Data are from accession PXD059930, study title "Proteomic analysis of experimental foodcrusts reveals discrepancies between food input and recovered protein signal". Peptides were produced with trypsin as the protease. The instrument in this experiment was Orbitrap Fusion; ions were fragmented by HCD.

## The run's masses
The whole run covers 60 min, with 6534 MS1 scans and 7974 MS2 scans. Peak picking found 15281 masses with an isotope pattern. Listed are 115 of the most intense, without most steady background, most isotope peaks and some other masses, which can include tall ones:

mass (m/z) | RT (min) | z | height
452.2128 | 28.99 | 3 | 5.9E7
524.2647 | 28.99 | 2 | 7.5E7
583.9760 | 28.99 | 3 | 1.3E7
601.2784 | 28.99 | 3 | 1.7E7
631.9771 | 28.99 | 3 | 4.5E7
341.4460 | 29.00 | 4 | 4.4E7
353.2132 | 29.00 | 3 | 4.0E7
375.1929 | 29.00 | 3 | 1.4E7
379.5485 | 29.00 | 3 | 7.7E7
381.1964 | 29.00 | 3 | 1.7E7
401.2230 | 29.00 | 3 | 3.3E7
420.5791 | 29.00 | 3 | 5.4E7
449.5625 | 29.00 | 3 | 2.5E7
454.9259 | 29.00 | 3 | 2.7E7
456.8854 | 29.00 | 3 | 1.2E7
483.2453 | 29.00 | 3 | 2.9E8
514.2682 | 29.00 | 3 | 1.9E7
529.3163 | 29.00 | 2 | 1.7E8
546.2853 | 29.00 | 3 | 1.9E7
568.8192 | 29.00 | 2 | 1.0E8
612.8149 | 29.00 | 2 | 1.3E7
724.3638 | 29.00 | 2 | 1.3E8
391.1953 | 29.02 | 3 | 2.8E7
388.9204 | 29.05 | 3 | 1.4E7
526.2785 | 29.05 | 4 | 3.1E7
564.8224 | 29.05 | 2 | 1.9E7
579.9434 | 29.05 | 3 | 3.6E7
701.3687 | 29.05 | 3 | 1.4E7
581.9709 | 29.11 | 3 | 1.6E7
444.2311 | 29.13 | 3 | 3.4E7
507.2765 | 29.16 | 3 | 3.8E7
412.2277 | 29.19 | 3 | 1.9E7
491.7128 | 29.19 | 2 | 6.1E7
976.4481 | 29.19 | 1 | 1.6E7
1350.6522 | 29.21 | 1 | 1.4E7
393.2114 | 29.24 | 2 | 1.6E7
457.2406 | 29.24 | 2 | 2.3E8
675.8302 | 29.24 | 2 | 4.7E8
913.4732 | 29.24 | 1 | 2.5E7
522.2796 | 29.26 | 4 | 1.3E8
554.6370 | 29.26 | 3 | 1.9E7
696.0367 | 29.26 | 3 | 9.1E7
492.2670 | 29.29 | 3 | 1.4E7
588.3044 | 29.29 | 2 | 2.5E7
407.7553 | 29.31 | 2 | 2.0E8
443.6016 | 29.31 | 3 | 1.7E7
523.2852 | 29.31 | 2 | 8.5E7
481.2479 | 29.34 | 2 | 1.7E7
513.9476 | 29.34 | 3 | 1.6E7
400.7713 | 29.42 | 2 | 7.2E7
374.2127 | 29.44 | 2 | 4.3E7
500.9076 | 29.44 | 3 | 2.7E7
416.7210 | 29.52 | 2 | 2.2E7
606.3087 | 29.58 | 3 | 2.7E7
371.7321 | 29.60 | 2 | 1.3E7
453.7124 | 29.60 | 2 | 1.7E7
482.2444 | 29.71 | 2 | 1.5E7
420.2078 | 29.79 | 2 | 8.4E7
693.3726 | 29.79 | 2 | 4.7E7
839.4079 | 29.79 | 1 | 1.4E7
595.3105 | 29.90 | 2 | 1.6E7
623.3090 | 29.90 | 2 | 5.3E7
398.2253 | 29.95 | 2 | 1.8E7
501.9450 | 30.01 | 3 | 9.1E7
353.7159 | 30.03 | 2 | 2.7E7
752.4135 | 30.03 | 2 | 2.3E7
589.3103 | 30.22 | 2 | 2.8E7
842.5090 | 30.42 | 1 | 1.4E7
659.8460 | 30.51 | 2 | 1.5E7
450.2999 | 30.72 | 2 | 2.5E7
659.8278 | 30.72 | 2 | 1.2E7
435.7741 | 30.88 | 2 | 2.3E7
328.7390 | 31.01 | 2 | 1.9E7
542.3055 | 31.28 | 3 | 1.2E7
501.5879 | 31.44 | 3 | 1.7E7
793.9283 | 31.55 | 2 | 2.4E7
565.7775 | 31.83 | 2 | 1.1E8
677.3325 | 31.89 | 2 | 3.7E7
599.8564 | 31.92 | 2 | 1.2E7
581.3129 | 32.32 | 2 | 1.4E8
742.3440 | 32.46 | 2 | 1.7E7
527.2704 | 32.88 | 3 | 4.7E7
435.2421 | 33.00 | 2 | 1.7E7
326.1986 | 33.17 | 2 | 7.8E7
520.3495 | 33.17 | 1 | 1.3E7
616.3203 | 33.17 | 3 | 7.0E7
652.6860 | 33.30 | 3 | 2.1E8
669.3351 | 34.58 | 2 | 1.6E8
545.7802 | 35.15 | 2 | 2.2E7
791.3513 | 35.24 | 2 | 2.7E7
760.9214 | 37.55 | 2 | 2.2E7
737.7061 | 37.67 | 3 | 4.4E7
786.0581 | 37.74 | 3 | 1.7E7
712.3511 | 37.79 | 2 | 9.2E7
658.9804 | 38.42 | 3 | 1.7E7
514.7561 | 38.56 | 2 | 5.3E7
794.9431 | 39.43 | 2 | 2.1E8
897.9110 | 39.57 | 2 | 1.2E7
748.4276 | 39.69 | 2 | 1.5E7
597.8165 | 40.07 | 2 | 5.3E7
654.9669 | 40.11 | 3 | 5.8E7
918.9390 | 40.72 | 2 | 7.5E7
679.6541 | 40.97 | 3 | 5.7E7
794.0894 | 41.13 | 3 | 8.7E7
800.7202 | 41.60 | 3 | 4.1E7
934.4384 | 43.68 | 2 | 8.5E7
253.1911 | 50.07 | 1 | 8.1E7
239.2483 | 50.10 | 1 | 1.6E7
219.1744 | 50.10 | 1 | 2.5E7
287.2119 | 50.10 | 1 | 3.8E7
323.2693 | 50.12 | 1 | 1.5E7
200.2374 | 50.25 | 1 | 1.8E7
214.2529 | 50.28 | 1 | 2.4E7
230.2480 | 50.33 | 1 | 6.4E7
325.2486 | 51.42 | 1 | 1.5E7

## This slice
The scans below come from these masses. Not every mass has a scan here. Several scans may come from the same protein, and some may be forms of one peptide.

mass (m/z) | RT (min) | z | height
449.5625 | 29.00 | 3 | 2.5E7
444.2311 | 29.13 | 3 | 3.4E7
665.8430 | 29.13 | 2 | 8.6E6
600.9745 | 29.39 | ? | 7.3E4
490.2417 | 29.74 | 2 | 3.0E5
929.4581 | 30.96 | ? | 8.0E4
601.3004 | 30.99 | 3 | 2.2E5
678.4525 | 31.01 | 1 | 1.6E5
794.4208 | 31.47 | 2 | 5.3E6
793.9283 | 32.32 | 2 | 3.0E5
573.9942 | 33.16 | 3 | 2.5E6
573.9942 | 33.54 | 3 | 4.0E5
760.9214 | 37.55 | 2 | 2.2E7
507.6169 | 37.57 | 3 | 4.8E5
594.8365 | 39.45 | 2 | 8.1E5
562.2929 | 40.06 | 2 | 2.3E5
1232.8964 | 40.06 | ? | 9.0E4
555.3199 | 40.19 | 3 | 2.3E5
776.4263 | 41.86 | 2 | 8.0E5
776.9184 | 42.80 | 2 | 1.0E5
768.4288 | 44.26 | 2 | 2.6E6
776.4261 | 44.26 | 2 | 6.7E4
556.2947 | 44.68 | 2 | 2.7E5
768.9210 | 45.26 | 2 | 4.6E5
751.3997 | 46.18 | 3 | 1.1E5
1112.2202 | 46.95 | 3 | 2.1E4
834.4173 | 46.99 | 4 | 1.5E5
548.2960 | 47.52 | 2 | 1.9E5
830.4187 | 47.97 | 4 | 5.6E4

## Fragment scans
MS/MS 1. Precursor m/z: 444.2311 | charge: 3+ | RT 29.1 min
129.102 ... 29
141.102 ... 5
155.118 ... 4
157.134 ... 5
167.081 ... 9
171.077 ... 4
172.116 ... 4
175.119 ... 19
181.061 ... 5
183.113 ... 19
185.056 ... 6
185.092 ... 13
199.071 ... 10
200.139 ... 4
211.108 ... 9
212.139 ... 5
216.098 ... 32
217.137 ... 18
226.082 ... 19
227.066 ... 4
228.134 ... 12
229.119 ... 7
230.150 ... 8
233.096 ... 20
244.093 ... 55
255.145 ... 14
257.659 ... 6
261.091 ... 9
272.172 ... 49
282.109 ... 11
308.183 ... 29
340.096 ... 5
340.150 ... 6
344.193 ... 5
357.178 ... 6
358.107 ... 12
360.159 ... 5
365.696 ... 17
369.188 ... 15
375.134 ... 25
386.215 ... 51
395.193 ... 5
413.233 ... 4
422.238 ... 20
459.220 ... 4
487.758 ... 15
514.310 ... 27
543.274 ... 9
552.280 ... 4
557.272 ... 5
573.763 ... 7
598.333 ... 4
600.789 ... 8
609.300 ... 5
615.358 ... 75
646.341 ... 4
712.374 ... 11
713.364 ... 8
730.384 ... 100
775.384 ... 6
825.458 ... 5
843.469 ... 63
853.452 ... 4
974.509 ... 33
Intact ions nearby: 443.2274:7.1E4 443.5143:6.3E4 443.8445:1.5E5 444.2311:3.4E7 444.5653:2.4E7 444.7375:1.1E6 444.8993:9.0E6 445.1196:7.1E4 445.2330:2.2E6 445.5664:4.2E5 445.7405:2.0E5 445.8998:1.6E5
Top hit: INEMLDTKNPR [secure]
Identified fragments: 730.38 -> y6, 615.36 -> y5, 843.47 -> y7, 244.09 -> internal NE, 386.22 -> y3, 272.17 -> y2, 974.51 -> y8, 216.10 -> internal NE-CO, 308.18 -> y5++, 514.31 -> y4, 375.13 -> internal NEM, 233.10 -> internal EM-CO, 422.24 -> y7++, 175.12 -> y1, 226.08 -> internal NE-H2O, 365.70 -> y6++, 487.76 -> y8++, 369.19 -> y3-NH3, 255.15 -> y2-NH3, 228.13 -> b2, 712.37 -> y6-H2O, 211.11 -> b2-NH3, 543.27 -> y9-H2O++, 261.09 -> internal EM, 230.15 -> internal TK, 713.36 -> y6-NH3, 600.79 -> y10-NH3++, 229.12 -> internal LD, 357.18 -> b3, 340.15 -> b3-NH3, 257.66 -> y4++, 609.30 -> y10++, 360.16 -> internal MLD, 344.19 -> internal TKN, 825.46 -> y7-H2O, 212.14 -> internal TK-H2O, 552.28 -> y9++, 413.23 -> y7-H2O++, 459.22 -> internal DTKN, 598.33 -> y5-NH3, 200.14 -> a2

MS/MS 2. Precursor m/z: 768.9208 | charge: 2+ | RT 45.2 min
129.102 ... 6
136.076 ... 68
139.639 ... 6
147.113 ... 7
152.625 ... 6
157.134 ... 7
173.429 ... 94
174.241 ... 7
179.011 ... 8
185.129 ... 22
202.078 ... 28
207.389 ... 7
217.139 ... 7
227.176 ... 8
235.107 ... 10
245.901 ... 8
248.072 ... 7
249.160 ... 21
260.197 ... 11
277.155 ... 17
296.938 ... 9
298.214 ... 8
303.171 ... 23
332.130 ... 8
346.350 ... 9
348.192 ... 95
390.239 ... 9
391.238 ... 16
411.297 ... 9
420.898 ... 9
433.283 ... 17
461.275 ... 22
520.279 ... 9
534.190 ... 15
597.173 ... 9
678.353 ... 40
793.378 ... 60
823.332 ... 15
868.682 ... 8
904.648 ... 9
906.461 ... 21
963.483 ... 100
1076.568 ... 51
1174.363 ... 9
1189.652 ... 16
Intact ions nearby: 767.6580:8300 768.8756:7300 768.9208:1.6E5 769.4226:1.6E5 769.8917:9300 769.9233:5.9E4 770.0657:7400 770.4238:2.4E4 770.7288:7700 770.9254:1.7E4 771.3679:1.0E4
Top hit: IAYLLGLN(deam)SAEMLK [secure]
Identified fragments: 963.48 -> y9, 348.19 -> b3, 136.08 -> imm Y, 793.38 -> y7, 1076.57 -> y10, 678.35 -> y6, 461.28 -> b4, 185.13 -> b2, 249.16 -> internal YL-CO, 906.46 -> y8, 277.16 -> internal YL, 433.28 -> a4, 391.24 -> y3, 1189.65 -> y11, 260.20 -> y2, 235.11 -> internal AY, 520.28 -> y4, 390.24 -> internal YLL, 227.18 -> internal LL, 332.13 -> internal AEM, 157.13 -> a2, 147.11 -> y1, 129.10 -> y1-H2O

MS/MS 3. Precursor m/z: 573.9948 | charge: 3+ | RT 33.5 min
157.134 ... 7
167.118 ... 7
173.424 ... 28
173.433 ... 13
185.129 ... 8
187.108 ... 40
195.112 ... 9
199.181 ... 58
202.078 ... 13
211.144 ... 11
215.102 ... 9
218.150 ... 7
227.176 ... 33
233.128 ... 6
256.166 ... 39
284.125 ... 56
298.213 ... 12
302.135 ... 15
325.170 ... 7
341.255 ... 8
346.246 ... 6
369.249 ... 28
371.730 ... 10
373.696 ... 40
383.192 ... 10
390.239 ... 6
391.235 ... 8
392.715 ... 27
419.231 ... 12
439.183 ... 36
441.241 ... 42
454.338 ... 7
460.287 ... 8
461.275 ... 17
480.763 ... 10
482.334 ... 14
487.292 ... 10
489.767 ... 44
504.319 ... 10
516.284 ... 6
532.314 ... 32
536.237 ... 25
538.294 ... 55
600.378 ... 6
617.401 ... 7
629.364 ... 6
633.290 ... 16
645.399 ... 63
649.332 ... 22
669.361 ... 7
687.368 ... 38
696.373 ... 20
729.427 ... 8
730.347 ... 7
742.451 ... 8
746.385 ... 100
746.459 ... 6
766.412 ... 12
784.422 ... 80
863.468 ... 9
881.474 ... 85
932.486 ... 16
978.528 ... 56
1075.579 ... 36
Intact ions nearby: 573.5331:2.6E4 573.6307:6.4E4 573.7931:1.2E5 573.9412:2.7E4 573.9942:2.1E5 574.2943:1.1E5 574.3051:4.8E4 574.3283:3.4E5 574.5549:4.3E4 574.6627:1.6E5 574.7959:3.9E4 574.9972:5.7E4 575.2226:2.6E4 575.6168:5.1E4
Top hit: ILAALYPPPPPEDKAK [secure]
Identified fragments: 881.47 -> y8, 784.42 -> y7, 645.40 -> b6, 199.18 -> a2, 978.53 -> y9, 538.29 -> y10++, 489.77 -> y9++, 441.24 -> y8++, 256.17 -> internal LAA, 687.37 -> y6, 1075.58 -> y10, 439.18 -> internal PPED, 227.18 -> b2, 369.25 -> b4, 392.72 -> y7++, 536.24 -> internal PPPED, 461.28 -> y4, 633.29 -> internal PPPPED, 482.33 -> b5, 298.21 -> b3, 766.41 -> y7-H2O, 419.23 -> internal AALY, 480.76 -> y9-H2O++, 195.11 -> internal PP, 863.47 -> y8-H2O, 341.26 -> a4, 742.45 -> b7, 185.13 -> internal LA, 218.15 -> y2, 669.36 -> y6-H2O, 167.12 -> internal PP-CO, 157.13 -> internal LA-CO, 454.34 -> a5, 617.40 -> a6, 346.25 -> y3
Apparently also in the isolation window: DVSVPPETFR [z=2] - 215.10 -> b2, 302.14 -> b3, 649.33 -> y5, 746.39 -> y6, 932.49 -> y8

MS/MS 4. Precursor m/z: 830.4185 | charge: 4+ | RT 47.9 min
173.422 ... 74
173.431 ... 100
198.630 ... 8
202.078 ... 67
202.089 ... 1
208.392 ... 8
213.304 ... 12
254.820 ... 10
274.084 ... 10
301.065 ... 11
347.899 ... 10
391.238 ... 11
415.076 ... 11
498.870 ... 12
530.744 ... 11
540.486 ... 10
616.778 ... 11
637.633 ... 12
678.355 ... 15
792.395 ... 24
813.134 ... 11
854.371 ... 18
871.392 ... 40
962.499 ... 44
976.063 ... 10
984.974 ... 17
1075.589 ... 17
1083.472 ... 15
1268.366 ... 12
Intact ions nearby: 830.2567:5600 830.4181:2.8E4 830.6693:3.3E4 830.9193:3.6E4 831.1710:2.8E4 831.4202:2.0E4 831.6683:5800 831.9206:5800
Top hit: QREEQAEPDGTEVADKIAYLLGLNSAEMLK [uncertain]
Identified fragments: 962.50 -> y9, 871.39 -> b7, 792.40 -> y7, 854.37 -> b7-NH3, 1075.59 -> y10, 1083.47 -> b9, 678.36 -> y6, 391.24 -> y3

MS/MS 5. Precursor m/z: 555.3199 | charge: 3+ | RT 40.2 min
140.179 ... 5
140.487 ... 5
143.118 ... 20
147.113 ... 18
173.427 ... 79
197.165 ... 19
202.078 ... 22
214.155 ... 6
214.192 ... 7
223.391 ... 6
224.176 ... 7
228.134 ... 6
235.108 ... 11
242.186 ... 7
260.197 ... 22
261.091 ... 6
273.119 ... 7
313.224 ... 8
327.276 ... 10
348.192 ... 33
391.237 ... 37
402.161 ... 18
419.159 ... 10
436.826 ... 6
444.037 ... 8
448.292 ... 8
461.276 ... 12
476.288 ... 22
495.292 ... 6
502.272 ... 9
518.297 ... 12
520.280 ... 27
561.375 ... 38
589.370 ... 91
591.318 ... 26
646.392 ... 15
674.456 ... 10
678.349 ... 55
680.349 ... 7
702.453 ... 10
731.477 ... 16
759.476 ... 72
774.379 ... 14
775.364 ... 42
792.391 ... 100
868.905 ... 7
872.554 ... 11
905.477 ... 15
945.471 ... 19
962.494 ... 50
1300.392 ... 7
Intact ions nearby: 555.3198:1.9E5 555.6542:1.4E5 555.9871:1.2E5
Relative to scan 2, the neutral mass is about 127.11 Da heavier. Shared peaks include scan 2's y1, y2, y3, y4 and y6.
Top hit: KIAYLLGLNSAEMLK [secure]
Identified fragments: 792.39 -> y7, 589.37 -> b5, 759.48 -> b7, 678.35 -> y6, 962.49 -> y9, 775.36 -> y7-NH3, 561.38 -> a5, 391.24 -> y3, 348.19 -> internal IAY, 520.28 -> y4, 591.32 -> y5, 476.29 -> b4, 260.20 -> y2, 945.47 -> y9-NH3, 147.11 -> y1, 402.16 -> internal NSAE, 731.48 -> a7, 905.48 -> y8, 774.38 -> y7-H2O, 461.28 -> internal IAYL, 872.55 -> b8, 235.11 -> internal AY, 674.46 -> a6, 702.45 -> b6, 419.16 -> internal SAEM, 502.27 -> y4-H2O, 448.29 -> a4, 313.22 -> b3, 224.18 -> b2-H2O, 273.12 -> internal NSA, 242.19 -> b2, 214.19 -> a2, 261.09 -> internal EM, 228.13 -> internal LN

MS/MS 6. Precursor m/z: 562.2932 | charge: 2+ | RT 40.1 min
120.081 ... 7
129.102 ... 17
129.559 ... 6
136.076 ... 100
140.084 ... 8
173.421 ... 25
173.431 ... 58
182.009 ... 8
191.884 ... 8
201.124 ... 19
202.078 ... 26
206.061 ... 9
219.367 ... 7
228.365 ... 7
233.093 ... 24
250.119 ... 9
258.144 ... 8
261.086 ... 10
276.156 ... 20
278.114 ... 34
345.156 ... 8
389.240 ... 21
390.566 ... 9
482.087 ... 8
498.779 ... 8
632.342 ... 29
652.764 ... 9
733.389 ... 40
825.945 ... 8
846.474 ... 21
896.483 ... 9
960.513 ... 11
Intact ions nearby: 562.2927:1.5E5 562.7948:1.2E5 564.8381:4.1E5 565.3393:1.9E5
Top hit: YNITGWLEK [secure]
Identified fragments: 136.08 -> imm Y, 733.39 -> y6, 278.11 -> b2, 632.34 -> y5, 389.24 -> y3, 846.47 -> y7, 276.16 -> y2, 129.10 -> y1-H2O, 960.51 -> y8, 261.09 -> b2-NH3, 250.12 -> a2, 345.16 -> internal TGW, 258.14 -> y2-H2O

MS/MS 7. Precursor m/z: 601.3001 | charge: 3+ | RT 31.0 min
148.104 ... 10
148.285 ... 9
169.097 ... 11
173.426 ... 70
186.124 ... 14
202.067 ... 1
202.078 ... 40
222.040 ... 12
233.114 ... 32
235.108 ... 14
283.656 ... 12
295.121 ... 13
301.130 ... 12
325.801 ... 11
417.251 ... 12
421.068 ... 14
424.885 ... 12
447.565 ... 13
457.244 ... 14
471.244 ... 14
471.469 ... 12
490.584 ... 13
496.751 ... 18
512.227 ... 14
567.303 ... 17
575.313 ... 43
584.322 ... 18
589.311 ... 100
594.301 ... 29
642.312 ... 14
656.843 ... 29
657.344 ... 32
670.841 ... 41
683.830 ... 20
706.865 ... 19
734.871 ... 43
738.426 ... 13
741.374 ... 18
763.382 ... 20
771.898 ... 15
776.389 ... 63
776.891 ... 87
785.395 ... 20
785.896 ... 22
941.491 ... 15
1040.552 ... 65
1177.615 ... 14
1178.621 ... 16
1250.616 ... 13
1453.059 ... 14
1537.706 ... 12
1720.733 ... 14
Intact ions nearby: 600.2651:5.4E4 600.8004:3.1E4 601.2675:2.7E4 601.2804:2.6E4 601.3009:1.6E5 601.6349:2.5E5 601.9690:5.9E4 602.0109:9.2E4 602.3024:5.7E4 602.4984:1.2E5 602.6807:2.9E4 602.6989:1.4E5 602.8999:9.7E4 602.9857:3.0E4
Top hit: GKAEAHFSLVHYAGTVD [secure]
Identified fragments: 589.31 -> b11++, 776.89 -> b15-H2O++ 13C, 1040.55 -> b10, 776.39 -> b15-H2O++, 734.87 -> b14++, 670.84 -> b12++, 233.11 -> y2, 594.30 -> b6, 785.90 -> b15++ 13C, 785.40 -> b15++, 741.37 -> b7, 1178.62 -> b11 13C, 941.49 -> b9, 235.11 -> internal FS, 457.24 -> b5, 471.24 -> b9++, 186.12 -> b2, 1177.62 -> b11, 301.13 -> internal HY, 169.10 -> b2-NH3

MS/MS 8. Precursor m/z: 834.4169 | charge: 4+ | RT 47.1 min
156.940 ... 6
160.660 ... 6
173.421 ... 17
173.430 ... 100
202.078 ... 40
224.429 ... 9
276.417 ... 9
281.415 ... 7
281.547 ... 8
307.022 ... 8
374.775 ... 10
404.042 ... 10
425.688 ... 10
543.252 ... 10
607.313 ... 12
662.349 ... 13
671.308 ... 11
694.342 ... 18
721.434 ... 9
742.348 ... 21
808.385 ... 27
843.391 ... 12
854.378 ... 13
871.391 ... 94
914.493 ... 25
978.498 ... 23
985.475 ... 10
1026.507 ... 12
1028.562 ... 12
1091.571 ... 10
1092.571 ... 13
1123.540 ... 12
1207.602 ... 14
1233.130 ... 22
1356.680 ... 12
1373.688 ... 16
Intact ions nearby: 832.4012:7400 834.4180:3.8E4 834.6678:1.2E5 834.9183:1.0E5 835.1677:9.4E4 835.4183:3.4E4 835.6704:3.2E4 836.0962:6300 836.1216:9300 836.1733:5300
Top hit: QREEQAEPDGTEVADKIAYLLGLNSAEM(ox)LK [probable]
Identified fragments: 871.39 -> b7, 808.39 -> y7, 914.49 -> y9-CH4SO, 978.50 -> y9, 742.35 -> b6, 694.34 -> y6, 1207.60 -> b22++, 1092.57 -> y10 13C, 854.38 -> b7-NH3, 607.31 -> y5, 843.39 -> a7, 671.31 -> b5, 1091.57 -> y10, 543.25 -> b4

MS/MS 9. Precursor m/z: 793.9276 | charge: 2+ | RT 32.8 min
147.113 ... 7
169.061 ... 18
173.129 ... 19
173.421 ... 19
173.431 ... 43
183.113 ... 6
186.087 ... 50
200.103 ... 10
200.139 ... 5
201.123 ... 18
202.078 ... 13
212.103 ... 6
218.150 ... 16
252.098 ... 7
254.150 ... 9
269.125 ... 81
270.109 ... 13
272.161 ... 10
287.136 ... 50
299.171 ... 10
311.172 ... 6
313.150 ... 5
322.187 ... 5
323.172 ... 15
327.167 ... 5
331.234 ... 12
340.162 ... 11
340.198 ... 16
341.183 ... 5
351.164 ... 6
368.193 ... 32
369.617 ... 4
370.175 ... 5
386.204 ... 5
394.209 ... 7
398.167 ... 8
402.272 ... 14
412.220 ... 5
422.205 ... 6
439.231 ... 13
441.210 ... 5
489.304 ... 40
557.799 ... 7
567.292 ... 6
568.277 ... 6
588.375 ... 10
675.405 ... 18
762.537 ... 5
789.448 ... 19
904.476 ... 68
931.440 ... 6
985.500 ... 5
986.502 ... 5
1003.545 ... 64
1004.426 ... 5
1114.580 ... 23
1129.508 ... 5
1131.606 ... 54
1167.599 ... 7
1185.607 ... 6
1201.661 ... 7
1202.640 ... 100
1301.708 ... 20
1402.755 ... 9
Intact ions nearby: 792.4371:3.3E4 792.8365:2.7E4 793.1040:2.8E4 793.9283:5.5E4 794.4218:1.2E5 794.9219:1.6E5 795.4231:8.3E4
Top hit: GQTVAQVNNSVSALAK [secure]
Identified fragments: 269.13 -> b3-H2O, 287.14 -> b3, 186.09 -> b2, 489.30 -> y5, 368.19 -> b4-H2O, 789.45 -> y8, 675.41 -> y7, 201.12 -> y2-NH3, 169.06 -> b2-NH3, 218.15 -> y2, 402.27 -> y4, 439.23 -> b5-H2O, 270.11 -> b3-NH3, 331.23 -> y3, 200.10 -> internal AQ, 272.16 -> internal TVA, 588.38 -> y6, 299.17 -> internal VAQ, 254.15 -> internal TVA-H2O, 147.11 -> y1, 1201.66 -> y12, 568.28 -> b6-NH3, 567.29 -> b6-H2O, 200.14 -> y2-H2O, 386.20 -> b4

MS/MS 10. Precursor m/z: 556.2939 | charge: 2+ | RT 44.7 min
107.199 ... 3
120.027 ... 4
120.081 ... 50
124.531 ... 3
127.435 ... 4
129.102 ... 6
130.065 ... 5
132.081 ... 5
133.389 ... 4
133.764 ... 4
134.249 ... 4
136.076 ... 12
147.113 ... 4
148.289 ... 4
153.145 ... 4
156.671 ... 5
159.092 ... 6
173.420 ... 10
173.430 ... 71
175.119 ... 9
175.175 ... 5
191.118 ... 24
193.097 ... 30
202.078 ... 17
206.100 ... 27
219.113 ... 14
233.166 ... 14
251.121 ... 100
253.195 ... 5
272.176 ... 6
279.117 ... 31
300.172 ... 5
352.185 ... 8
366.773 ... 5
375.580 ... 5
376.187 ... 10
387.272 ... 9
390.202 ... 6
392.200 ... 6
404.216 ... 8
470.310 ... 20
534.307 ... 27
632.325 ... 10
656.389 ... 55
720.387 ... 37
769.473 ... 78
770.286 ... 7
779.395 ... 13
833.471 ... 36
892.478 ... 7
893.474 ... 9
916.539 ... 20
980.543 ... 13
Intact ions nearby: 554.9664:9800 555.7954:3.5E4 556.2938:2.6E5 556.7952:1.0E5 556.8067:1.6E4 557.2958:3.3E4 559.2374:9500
Top hit: MFLWM(ox)VIR [uncertain]; MFLWM(ox)VLR [uncertain]
These differ only by I and L, which have the same mass.
Identified fragments, taking the likeliest candidate: 251.12 -> a2, 769.47 -> y6-CH4SO, 656.39 -> y5-CH4SO, 120.08 -> imm F, 720.39 -> y5, 833.47 -> y6, 279.12 -> b2, 534.31 -> y4, 916.54 -> y7-CH4SO, 470.31 -> y4-CH4SO, 980.54 -> y7, 175.12 -> y1, 387.27 -> y3, 352.19 -> y5-NH3++, 392.20 -> b3, 159.09 -> imm W
Apparently also in the isolation window: FALFDLAEGK [z=2] - 147.11 -> y1, 219.11 -> b2, 404.22 -> y4, 632.33 -> y6, 779.40 -> y7, 892.48 -> y8

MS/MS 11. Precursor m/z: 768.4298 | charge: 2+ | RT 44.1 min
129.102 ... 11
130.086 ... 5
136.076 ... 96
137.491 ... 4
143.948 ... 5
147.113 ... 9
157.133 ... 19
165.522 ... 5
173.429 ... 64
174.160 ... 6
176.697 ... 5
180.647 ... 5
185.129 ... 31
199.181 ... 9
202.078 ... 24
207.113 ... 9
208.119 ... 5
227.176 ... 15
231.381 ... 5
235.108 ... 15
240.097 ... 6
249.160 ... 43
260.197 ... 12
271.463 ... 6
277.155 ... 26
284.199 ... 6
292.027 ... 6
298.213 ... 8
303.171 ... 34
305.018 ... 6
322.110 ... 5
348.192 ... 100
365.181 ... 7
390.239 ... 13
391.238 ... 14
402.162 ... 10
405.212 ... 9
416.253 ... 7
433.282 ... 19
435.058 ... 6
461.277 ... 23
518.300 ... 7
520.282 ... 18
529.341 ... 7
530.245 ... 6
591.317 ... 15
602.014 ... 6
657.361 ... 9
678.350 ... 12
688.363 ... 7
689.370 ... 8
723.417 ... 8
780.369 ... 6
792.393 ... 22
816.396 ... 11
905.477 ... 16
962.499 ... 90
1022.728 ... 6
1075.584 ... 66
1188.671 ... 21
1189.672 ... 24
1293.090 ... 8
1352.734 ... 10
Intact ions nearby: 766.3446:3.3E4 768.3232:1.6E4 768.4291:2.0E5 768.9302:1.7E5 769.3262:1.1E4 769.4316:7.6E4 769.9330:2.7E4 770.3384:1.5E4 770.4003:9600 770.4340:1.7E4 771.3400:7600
Relative to scan 2, this peptide measures about 0.98 Da lighter. The peaks in common include scan 2's b2, b3, b4, y1, y2, y3, y4 and y6. Shifted by that mass: that scan's y7 to 792.39, y8 to 905.48, y9 to 962.50, y10 to 1075.58, y11 to 1188.67.
Top hit: IAYLLGLNSAEMLK [secure]
Identified fragments: 348.19 -> b3, 136.08 -> imm Y, 962.50 -> y9, 1075.58 -> y10, 249.16 -> internal YL-CO, 185.13 -> b2, 277.16 -> internal YL, 1189.67 -> y11 13C, 461.28 -> b4, 792.39 -> y7, 1188.67 -> y11, 433.28 -> a4, 157.13 -> a2, 520.28 -> y4, 905.48 -> y8, 235.11 -> internal AY, 227.18 -> internal LL, 591.32 -> y5, 391.24 -> y3, 390.24 -> internal YLL, 678.35 -> y6, 260.20 -> y2, 129.10 -> y1-H2O, 402.16 -> internal NSAE, 147.11 -> y1, 199.18 -> internal LL-CO, 207.11 -> internal AY-CO, 284.20 -> internal LLG, 130.09 -> y1-NH3

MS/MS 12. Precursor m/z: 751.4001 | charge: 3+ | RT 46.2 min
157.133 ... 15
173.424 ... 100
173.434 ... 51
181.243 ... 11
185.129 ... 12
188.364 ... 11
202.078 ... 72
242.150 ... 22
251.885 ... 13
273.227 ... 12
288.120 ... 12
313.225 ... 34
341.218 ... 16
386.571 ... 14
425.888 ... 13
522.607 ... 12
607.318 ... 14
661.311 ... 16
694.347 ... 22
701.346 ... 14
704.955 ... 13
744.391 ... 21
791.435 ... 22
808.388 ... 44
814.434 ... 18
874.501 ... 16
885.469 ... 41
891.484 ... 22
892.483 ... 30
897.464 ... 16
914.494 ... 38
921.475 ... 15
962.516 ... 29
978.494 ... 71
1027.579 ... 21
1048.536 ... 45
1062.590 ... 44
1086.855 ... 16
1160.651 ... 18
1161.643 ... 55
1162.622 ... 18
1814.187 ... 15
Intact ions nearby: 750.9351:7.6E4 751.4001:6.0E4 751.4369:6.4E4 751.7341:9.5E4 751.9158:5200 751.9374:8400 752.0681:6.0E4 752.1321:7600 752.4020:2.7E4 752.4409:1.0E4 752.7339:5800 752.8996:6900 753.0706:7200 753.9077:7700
Compared with scan 8, the neutral mass is about 1082.46 Da lighter. Shared peaks include scan 8's y5, y6, y7 and y9.
Top hit: GTEVADKIAYLLGLNSAEM(ox)LK [secure]
Identified fragments: 978.49 -> y9, 1048.54 -> b10, 808.39 -> y7, 885.47 -> b9, 914.49 -> y9-CH4SO, 313.23 -> internal KIA, 694.35 -> y6, 1027.58 -> y10-CH4SO, 744.39 -> y7-CH4SO, 814.43 -> b8, 921.48 -> y8, 607.32 -> y5, 701.35 -> b7, 288.12 -> b3

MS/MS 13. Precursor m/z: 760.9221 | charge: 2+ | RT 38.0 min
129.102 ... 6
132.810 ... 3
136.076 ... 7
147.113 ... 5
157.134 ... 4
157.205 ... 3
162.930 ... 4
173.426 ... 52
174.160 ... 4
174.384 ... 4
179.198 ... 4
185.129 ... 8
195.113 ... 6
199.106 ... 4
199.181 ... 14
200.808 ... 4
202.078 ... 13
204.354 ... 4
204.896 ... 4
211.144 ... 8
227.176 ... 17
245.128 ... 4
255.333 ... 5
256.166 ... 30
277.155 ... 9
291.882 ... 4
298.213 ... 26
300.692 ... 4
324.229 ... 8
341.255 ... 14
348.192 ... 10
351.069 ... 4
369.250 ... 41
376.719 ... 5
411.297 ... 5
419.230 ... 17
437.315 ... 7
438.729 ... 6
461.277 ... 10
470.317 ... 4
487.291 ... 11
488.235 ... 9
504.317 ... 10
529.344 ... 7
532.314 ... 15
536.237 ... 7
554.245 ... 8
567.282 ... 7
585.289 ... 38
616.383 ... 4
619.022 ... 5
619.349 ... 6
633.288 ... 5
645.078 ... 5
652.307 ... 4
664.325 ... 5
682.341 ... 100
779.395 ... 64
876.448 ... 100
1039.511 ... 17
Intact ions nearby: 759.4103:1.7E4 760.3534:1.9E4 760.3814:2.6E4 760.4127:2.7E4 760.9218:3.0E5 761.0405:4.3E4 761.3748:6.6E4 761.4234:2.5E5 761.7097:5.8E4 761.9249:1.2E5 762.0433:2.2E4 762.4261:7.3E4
Compared with scan 3, this peptide measures about 199.13 Da lighter. Recurring here: that scan's b2, b3 and b4. Shifted by that mass: scan 3's y3 to 147.11 (y1 here), y6 to 488.24 (y4 here), y7 to 585.29 (y5 here), y8 to 682.34 (y6 here), y9 to 779.40 (y7 here).
Top hit: ILAALYPPPPPEDK [secure]
Identified fragments: 876.45 -> y8, 682.34 -> y6, 779.40 -> y7, 369.25 -> b4, 585.29 -> y5, 256.17 -> internal LAA, 298.21 -> b3, 227.18 -> b2, 419.23 -> internal AALY, 1039.51 -> y9, 341.26 -> a4, 199.18 -> a2, 348.19 -> internal ALY, 277.16 -> internal LY, 488.24 -> y4, 185.13 -> internal LA, 536.24 -> internal PPPED, 136.08 -> imm Y, 567.28 -> y5-H2O, 438.73 -> y8++, 129.10 -> y1-H2O, 195.11 -> internal PP, 633.29 -> internal PPPPED, 664.33 -> y6-H2O, 147.11 -> y1, 157.13 -> internal LA-CO

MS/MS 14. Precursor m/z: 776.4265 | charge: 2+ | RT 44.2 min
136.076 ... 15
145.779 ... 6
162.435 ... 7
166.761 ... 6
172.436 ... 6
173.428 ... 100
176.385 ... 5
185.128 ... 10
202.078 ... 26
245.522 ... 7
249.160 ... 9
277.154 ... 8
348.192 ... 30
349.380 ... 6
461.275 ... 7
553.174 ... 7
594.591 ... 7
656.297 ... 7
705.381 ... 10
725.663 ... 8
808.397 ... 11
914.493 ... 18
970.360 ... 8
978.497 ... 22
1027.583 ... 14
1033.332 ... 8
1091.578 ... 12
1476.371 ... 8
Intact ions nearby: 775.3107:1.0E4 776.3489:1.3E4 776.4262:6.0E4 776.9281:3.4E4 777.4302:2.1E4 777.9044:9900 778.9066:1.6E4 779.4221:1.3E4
Compared with scan 11, this peptide measures about 15.99 Da heavier. The peaks in common include that scan's b2, b3 and b4. Moved by the same mass: that scan's y7 to 808.40, y9 to 978.50, y10 to 1091.58.
Top hit: IAYLLGLNSAEM(ox)LK [probable]
Identified fragments: 348.19 -> b3, 978.50 -> y9, 914.49 -> y9-CH4SO, 136.08 -> imm Y, 1027.58 -> y10-CH4SO, 1091.58 -> y10, 808.40 -> y7, 185.13 -> b2, 461.28 -> b4

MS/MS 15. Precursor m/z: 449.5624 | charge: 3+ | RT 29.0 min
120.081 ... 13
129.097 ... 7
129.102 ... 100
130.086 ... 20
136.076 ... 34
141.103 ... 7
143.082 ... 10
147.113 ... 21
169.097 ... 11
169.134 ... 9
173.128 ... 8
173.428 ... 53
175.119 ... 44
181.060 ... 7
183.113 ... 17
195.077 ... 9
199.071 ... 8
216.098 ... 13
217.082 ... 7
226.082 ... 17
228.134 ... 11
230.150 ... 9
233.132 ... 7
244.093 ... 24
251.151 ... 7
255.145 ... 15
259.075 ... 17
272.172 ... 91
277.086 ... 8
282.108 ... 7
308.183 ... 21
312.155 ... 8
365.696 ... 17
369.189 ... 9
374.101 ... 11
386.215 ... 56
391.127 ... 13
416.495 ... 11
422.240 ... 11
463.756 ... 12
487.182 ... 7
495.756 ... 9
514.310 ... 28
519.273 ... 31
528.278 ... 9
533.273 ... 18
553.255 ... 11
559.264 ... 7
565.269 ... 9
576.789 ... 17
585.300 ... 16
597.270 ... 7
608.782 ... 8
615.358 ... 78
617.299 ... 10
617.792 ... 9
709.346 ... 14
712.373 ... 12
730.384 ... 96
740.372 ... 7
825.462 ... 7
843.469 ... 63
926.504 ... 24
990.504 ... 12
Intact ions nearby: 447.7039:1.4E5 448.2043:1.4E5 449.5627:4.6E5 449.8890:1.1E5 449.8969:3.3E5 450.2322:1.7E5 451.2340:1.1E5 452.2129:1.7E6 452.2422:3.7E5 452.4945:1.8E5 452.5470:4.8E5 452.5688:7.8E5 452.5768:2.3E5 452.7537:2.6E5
Compared with scan 1, this peptide measures about 15.99 Da heavier. Shared peaks include that scan's y3, y4, y5, y5++, y6, y6++, y7 and y7++. Moved by the same mass, divided by the ion's charge: scan 1's y8 to 990.50, y8++ to 495.76.
Top hit: INEM(ox)LDTKNPR [secure]
Identified fragments: 730.38 -> y6, 272.17 -> y2, 615.36 -> y5, 843.47 -> y7, 386.22 -> y3, 175.12 -> y1, 514.31 -> y4, 244.09 -> internal NE, 926.50 -> y8-CH4SO, 308.18 -> y5++, 365.70 -> y6++, 259.08 -> internal EM(ox)-H2O, 226.08 -> internal NE-H2O, 255.15 -> y2-NH3, 216.10 -> internal NE-CO, 391.13 -> internal NEM(ox), 463.76 -> y8-CH4SO++, 712.37 -> y6-H2O, 990.50 -> y8, 422.24 -> y7++, 228.13 -> b2, 617.30 -> b5, 495.76 -> y8++, 369.19 -> y3-NH3, 230.15 -> internal TK, 199.07 -> internal DT-H2O, 277.09 -> internal EM(ox), 608.78 -> y10-NH3++, 825.46 -> y7-H2O, 487.18 -> b4-NH3, 217.08 -> internal DT

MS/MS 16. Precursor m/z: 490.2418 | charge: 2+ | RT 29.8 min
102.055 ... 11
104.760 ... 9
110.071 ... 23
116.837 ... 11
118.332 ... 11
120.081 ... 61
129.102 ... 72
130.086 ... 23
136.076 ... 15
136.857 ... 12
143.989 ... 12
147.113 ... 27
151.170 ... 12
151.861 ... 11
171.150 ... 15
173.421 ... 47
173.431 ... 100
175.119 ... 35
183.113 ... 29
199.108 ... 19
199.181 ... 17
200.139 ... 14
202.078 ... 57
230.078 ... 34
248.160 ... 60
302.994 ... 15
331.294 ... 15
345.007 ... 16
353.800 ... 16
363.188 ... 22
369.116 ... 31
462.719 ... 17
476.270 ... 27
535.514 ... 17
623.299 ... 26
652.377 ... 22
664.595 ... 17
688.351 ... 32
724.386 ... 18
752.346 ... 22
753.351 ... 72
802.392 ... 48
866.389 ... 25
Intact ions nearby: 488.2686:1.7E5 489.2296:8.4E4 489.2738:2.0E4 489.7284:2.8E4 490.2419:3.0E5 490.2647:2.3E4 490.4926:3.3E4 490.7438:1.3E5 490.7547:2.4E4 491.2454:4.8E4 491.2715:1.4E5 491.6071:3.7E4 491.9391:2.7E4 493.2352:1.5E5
Compared with scan 15, the neutral mass is about 367.20 Da lighter. Moved by the same mass: that scan's y4 to 147.11 (y1 here), y5 to 248.16 (y2 here), y6 to 363.19 (y3 here), y7 to 476.27 (y4 here), y8 to 623.30 (y5 here).
Top hit: INEM(ox)LDTK [secure]
Identified fragments: 129.10 -> y1-H2O, 248.16 -> y2, 802.39 -> y7-CH4SO, 688.35 -> y6-CH4SO, 147.11 -> y1, 476.27 -> y4, 623.30 -> y5, 866.39 -> y7, 130.09 -> y1-NH3, 363.19 -> y3, 752.35 -> y6, 200.14 -> a2, 102.06 -> imm E

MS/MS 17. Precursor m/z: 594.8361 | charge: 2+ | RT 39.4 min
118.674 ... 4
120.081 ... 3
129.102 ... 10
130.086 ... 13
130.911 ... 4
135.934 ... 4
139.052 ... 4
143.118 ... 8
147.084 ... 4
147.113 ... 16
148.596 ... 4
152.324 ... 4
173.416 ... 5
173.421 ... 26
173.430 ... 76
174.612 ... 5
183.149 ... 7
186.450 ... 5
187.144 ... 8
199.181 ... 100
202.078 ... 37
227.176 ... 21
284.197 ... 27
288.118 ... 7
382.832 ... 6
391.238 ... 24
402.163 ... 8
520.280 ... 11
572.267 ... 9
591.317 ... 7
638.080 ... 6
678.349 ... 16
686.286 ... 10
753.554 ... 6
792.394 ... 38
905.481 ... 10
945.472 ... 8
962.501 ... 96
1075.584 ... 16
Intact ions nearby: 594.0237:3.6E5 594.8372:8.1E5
Compared with scan 11, the neutral mass is about 347.19 Da lighter. Shared peaks include scan 11's y3, y4, y5, y6, y7, y8, y9 and y10.
Top hit: LLGLNSAEMLK [secure]
Identified fragments: 199.18 -> a2, 962.50 -> y9, 792.39 -> y7, 284.20 -> b3, 391.24 -> y3, 227.18 -> b2, 1075.58 -> y10, 678.35 -> y6, 147.11 -> y1, 130.09 -> y1-NH3, 520.28 -> y4, 905.48 -> y8, 129.10 -> y1-H2O, 402.16 -> internal NSAE, 945.47 -> y9-NH3, 591.32 -> y5, 288.12 -> internal SAE

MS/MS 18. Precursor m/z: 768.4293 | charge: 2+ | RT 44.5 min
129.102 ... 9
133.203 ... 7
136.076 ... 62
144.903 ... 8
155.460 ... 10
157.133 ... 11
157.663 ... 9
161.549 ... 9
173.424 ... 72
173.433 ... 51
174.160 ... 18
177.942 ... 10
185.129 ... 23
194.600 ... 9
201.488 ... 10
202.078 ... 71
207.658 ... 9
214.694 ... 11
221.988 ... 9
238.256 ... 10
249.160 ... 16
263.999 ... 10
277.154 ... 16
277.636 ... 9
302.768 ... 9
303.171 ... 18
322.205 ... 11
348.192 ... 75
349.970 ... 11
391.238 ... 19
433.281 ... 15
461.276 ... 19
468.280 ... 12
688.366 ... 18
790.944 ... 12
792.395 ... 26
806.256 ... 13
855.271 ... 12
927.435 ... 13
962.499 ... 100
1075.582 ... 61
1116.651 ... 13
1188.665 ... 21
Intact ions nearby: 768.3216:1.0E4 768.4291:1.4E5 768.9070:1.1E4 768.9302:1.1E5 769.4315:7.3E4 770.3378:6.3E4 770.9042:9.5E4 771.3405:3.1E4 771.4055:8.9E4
Same precursor as scan 11 and at about the same time. Recurring here: that scan's b2, b3, b4, y3, y7, y9, y10 and y11.
Top hit: IAYLLGLNSAEMLK [probable]
Identified fragments: 962.50 -> y9, 348.19 -> b3, 136.08 -> imm Y, 1075.58 -> y10, 792.40 -> y7, 185.13 -> b2, 1188.67 -> y11, 461.28 -> b4, 391.24 -> y3, 277.15 -> internal YL, 249.16 -> internal YL-CO, 433.28 -> a4, 157.13 -> a2, 129.10 -> y1-H2O

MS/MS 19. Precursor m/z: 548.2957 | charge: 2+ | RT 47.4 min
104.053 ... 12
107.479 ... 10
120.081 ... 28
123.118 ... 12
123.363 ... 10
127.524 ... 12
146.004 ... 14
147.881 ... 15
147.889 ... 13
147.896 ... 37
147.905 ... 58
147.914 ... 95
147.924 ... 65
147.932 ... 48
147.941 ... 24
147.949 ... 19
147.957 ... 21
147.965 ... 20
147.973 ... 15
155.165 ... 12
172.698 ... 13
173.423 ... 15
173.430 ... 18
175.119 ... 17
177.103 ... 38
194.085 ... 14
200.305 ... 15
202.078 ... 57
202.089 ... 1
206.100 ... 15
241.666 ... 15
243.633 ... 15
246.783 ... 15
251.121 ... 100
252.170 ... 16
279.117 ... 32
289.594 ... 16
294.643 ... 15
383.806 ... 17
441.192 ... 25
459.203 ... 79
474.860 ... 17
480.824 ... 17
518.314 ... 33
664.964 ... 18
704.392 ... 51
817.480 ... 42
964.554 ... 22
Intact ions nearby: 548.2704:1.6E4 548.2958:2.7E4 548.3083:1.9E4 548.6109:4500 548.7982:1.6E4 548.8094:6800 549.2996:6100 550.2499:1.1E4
Top hit: MFLWMVIR [uncertain]; MFLWMVLR [uncertain]
These differ only by I and L, which have the same mass.
Identified fragments, taking the likeliest candidate: 251.12 -> a2, 704.39 -> y5, 817.48 -> y6, 518.31 -> y4, 279.12 -> b2, 120.08 -> imm F, 964.55 -> y7, 175.12 -> y1, 104.05 -> imm M

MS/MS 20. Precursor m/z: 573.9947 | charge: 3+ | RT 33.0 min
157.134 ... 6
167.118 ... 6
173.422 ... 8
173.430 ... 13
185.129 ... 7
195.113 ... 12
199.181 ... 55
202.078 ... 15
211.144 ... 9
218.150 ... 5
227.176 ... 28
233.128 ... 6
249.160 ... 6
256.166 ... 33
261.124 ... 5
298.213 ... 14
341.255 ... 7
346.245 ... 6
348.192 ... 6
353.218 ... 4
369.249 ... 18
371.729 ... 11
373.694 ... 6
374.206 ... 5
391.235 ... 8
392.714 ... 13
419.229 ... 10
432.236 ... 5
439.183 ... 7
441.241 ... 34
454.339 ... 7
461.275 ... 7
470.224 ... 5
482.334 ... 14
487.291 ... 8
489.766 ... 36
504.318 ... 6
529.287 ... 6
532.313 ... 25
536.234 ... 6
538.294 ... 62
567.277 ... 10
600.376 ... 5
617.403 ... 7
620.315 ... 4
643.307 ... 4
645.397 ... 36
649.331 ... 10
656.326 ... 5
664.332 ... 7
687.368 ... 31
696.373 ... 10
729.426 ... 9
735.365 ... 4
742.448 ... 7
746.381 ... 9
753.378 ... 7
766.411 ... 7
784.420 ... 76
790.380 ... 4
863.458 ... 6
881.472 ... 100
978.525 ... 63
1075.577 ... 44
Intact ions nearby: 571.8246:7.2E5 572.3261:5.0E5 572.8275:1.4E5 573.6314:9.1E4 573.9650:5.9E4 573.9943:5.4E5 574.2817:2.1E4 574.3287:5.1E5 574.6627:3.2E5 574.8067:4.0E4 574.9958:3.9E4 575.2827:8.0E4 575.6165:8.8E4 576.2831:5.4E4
The same precursor as scan 3 and at about the same time. The peaks in common include that scan's y7, y7++, y8, y8++, y9, y9++, y10 and y10++.
Top hit: ILAALYPPPPPEDKAK [secure]
Identified fragments: 881.47 -> y8, 784.42 -> y7, 978.53 -> y9, 538.29 -> y10++, 199.18 -> a2, 1075.58 -> y10, 645.40 -> b6, 489.77 -> y9++, 441.24 -> y8++, 256.17 -> internal LAA, 687.37 -> y6, 227.18 -> b2, 369.25 -> b4, 482.33 -> b5, 298.21 -> b3, 392.71 -> y7++, 195.11 -> internal PP, 567.28 -> internal PPEDK, 419.23 -> internal AALY, 439.18 -> internal PPED, 461.28 -> y4, 664.33 -> internal PPPEDK, 617.40 -> a6, 454.34 -> a5, 742.45 -> b7, 341.26 -> a4, 185.13 -> internal LA, 766.41 -> y7-H2O, 167.12 -> internal PP-CO, 863.46 -> y8-H2O, 157.13 -> internal LA-CO, 348.19 -> internal ALY, 233.13 -> internal YP-CO, 536.23 -> internal PPPED, 346.25 -> y3, 529.29 -> y10-H2O++, 261.12 -> internal YP, 374.21 -> internal LYP, 432.24 -> y8-H2O++, 218.15 -> y2, 470.22 -> internal PEDK

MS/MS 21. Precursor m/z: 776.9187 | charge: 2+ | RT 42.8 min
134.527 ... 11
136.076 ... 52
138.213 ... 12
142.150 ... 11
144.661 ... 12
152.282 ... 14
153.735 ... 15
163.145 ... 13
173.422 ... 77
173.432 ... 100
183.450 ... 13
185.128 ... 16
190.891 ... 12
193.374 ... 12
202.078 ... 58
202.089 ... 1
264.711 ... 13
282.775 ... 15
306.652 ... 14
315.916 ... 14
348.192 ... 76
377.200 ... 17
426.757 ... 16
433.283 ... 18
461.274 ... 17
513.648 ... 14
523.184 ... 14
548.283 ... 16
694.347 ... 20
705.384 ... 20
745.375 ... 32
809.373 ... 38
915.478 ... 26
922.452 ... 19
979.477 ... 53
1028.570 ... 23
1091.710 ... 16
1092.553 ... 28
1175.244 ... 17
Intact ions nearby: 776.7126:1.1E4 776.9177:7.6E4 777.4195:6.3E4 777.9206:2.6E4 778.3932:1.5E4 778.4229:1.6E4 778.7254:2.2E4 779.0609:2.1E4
Compared with scan 14, this peptide measures about 0.98 Da heavier. Shared peaks include that scan's b2, b3 and b4. Shifted by that mass: that scan's y7 to 809.37, y9 to 979.48, y10 to 1092.55.
Top hit: IAYLLGLN(deam)SAEM(ox)LK [secure]
Identified fragments: 348.19 -> b3, 979.48 -> y9, 136.08 -> imm Y, 809.37 -> y7, 745.38 -> y7-CH4SO, 1092.55 -> y10, 915.48 -> y9-CH4SO, 694.35 -> y6, 922.45 -> y8, 433.28 -> a4, 461.27 -> b4, 185.13 -> b2

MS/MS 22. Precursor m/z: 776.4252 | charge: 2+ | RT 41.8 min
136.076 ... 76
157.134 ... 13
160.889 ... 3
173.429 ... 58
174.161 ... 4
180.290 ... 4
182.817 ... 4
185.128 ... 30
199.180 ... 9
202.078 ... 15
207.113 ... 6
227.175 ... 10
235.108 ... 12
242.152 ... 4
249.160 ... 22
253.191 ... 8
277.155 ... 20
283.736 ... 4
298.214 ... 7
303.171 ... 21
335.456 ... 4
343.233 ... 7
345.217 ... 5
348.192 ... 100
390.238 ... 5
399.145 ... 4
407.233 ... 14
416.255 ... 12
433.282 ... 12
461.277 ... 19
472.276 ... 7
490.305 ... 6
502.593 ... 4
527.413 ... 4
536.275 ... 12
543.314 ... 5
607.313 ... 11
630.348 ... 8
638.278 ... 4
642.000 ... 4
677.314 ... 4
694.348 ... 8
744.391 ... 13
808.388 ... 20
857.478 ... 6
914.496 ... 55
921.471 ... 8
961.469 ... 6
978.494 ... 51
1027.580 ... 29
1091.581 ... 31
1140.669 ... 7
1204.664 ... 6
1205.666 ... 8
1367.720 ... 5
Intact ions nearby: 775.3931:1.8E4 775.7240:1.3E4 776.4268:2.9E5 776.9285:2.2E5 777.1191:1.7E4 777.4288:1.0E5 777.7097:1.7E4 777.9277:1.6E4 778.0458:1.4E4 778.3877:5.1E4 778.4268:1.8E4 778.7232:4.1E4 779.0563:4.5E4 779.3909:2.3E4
The same precursor as scan 14, but 2 min earlier. The peaks in common include scan 14's b2, b3, b4, y7, y9 and y10.
Top hit: IAYLLGLNSAEM(ox)LK [secure]
Identified fragments: 348.19 -> b3, 136.08 -> imm Y, 914.50 -> y9-CH4SO, 978.49 -> y9, 1091.58 -> y10, 185.13 -> b2, 1027.58 -> y10-CH4SO, 249.16 -> internal YL-CO, 277.16 -> internal YL, 808.39 -> y7, 461.28 -> b4, 407.23 -> y3, 157.13 -> a2, 744.39 -> y7-CH4SO, 235.11 -> internal AY, 536.28 -> y4, 433.28 -> a4, 607.31 -> y5, 227.18 -> internal LL, 199.18 -> internal LL-CO, 630.35 -> y6-CH4SO, 694.35 -> y6, 1205.67 -> y11 13C, 921.47 -> y8, 472.28 -> y4-CH4SO, 1140.67 -> y11-CH4SO, 343.23 -> y3-CH4SO, 1204.66 -> y11, 857.48 -> y8-CH4SO, 961.47 -> y9-NH3, 207.11 -> internal AY-CO, 1367.72 -> y12, 543.31 -> y5-CH4SO, 390.24 -> internal YLL, 677.31 -> y6-NH3

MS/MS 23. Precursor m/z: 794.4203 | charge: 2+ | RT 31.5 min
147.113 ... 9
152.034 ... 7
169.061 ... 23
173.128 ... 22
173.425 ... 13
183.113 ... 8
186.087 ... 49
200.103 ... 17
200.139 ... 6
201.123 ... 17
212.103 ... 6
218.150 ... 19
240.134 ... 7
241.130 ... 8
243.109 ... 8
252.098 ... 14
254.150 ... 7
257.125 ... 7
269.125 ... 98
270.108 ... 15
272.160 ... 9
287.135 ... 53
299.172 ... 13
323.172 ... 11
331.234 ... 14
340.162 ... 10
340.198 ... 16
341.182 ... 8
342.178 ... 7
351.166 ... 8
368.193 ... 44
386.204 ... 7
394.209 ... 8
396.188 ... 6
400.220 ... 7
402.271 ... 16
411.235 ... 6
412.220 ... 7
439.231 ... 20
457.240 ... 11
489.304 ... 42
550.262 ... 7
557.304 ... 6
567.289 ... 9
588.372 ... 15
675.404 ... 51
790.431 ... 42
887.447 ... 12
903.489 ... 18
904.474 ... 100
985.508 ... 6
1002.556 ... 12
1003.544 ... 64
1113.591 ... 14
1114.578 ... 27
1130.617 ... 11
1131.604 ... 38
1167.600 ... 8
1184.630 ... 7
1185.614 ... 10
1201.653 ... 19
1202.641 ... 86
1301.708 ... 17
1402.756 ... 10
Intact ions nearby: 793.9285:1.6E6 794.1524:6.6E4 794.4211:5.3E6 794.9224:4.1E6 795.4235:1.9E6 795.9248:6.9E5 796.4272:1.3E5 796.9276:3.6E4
Relative to scan 9, this peptide measures about 0.99 Da heavier. Recurring here: that scan's b4, y1, y2, y3, y4, y5, y6 and y7. Shifted by that mass: that scan's y8 to 790.43, y12 to 1202.64.
Top hit: GQTVAQVNN(deam)SVSALAK [secure]
Identified fragments: 904.47 -> y9, 269.13 -> b3-H2O, 1202.64 -> y12, 1003.54 -> y10, 287.14 -> b3, 675.40 -> y7, 186.09 -> b2, 368.19 -> b4-H2O, 489.30 -> y5, 790.43 -> y8, 1131.60 -> y11, 1114.58 -> y11-NH3, 169.06 -> b2-NH3, 439.23 -> b5-H2O, 218.15 -> y2, 200.10 -> internal AQ, 1301.71 -> y13, 201.12 -> y2-NH3, 402.27 -> y4, 588.37 -> y6, 270.11 -> b3-NH3, 1113.59 -> y11-H2O, 331.23 -> y3, 299.17 -> internal VAQ, 887.45 -> y9-NH3, 457.24 -> b5, 1402.76 -> y14, 1185.61 -> y12-NH3, 272.16 -> internal TVA, 147.11 -> y1, 567.29 -> b6-H2O, 254.15 -> internal TVA-H2O, 400.22 -> internal QTVA, 386.20 -> b4, 342.18 -> internal QVN, 1184.63 -> y12-H2O, 557.30 -> y11-H2O++, 200.14 -> y2-H2O

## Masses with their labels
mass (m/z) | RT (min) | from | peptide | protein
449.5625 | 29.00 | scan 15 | INEM(ox)LDTKNPR | Myosin heavy chain, fast skeletal muscle (A0ABM3CJA1)
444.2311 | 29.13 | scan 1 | INEMLDTKNPR | Myosin heavy chain, fast skeletal muscle (A0ABM3CJA1)
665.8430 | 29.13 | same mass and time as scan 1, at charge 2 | INEMLDTKNPR | Myosin heavy chain, fast skeletal muscle (A0ABM3CJA1)
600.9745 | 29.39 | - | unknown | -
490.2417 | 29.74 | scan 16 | INEM(ox)LDTK | Myosin heavy chain, fast skeletal muscle (A0ABM3CJA1)
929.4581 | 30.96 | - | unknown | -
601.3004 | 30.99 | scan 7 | GKAEAHFSLVHYAGTVD | Myosin heavy chain, fast skeletal muscle (A0ABM3CJA1)
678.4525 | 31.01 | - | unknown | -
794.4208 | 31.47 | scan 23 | GQTVAQVNN(deam)SVSALAK | Myosin heavy chain, fast skeletal muscle (A0ABM3CJA1)
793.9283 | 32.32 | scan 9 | GQTVAQVNNSVSALAK | Myosin heavy chain, fast skeletal muscle (A0ABM3CJA1)
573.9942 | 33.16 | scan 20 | ILAALYPPPPPEDKAK | Myosin heavy chain, fast skeletal muscle (A0ABM3CJA1)
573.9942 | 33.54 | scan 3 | ILAALYPPPPPEDKAK | Myosin heavy chain, fast skeletal muscle (A0ABM3CJA1)
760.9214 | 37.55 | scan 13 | ILAALYPPPPPEDK | Myosin heavy chain, fast skeletal muscle (A0ABM3CJA1)
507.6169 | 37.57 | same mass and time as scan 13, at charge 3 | ILAALYPPPPPEDK | Myosin heavy chain, fast skeletal muscle (A0ABM3CJA1)
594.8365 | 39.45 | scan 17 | LLGLNSAEMLK | Myosin heavy chain, fast skeletal muscle (A0ABM3CJA1)
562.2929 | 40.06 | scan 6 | YNITGWLEK | Myosin heavy chain, fast skeletal muscle (A0ABM3CJA1)
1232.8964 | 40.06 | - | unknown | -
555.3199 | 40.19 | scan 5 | KIAYLLGLNSAEMLK | Myosin heavy chain, fast skeletal muscle (A0ABM3CJA1)
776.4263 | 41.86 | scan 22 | IAYLLGLNSAEM(ox)LK | Myosin heavy chain, fast skeletal muscle (A0ABM3CJA1)
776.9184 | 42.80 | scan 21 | IAYLLGLN(deam)SAEM(ox)LK | Myosin heavy chain, fast skeletal muscle (A0ABM3CJA1)
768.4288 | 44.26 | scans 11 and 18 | IAYLLGLNSAEMLK | Myosin heavy chain, fast skeletal muscle (A0ABM3CJA1)
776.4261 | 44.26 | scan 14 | IAYLLGLNSAEM(ox)LK | Myosin heavy chain, fast skeletal muscle (A0ABM3CJA1)
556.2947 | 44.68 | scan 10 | MFLWM(ox)VIR (I or L uncertain) | Myosin heavy chain, fast skeletal muscle (A0ABM3CJA1)
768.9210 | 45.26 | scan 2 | IAYLLGLN(deam)SAEMLK | Myosin heavy chain, fast skeletal muscle (A0ABM3CJA1)
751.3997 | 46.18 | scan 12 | GTEVADKIAYLLGLNSAEM(ox)LK | Myosin heavy chain, fast skeletal muscle (A0ABM3CJA1)
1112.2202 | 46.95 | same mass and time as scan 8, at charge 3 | QREEQAEPDGTEVADKIAYLLGLNSAEM(ox)LK | Myosin heavy chain, fast skeletal muscle (A0ABM3CJA1)
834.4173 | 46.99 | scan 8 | QREEQAEPDGTEVADKIAYLLGLNSAEM(ox)LK | Myosin heavy chain, fast skeletal muscle (A0ABM3CJA1)
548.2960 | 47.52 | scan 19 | MFLWMVIR (I or L uncertain) | Myosin heavy chain, fast skeletal muscle (A0ABM3CJA1)
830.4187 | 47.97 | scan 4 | QREEQAEPDGTEVADKIAYLLGLNSAEMLK (uncertain) | Myosin heavy chain, fast skeletal muscle (A0ABM3CJA1), if the peptide is right

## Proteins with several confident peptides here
- Scans 1, 2, 3, 5, 6, 7, 8, 9, 10, 11, 12, 13, 14, 15, 16, 17, 18, 19, 20, 21, 22 and 23: 13 peptides of Myosin heavy chain, fast skeletal muscle (LOC106591213, A0ABM3CJA1, Salmo salar). These scans cover residues 373-402, 419-434, 440-458, 576-601 and 621-636 of its 1937 residues. Scan 4 may belong here too.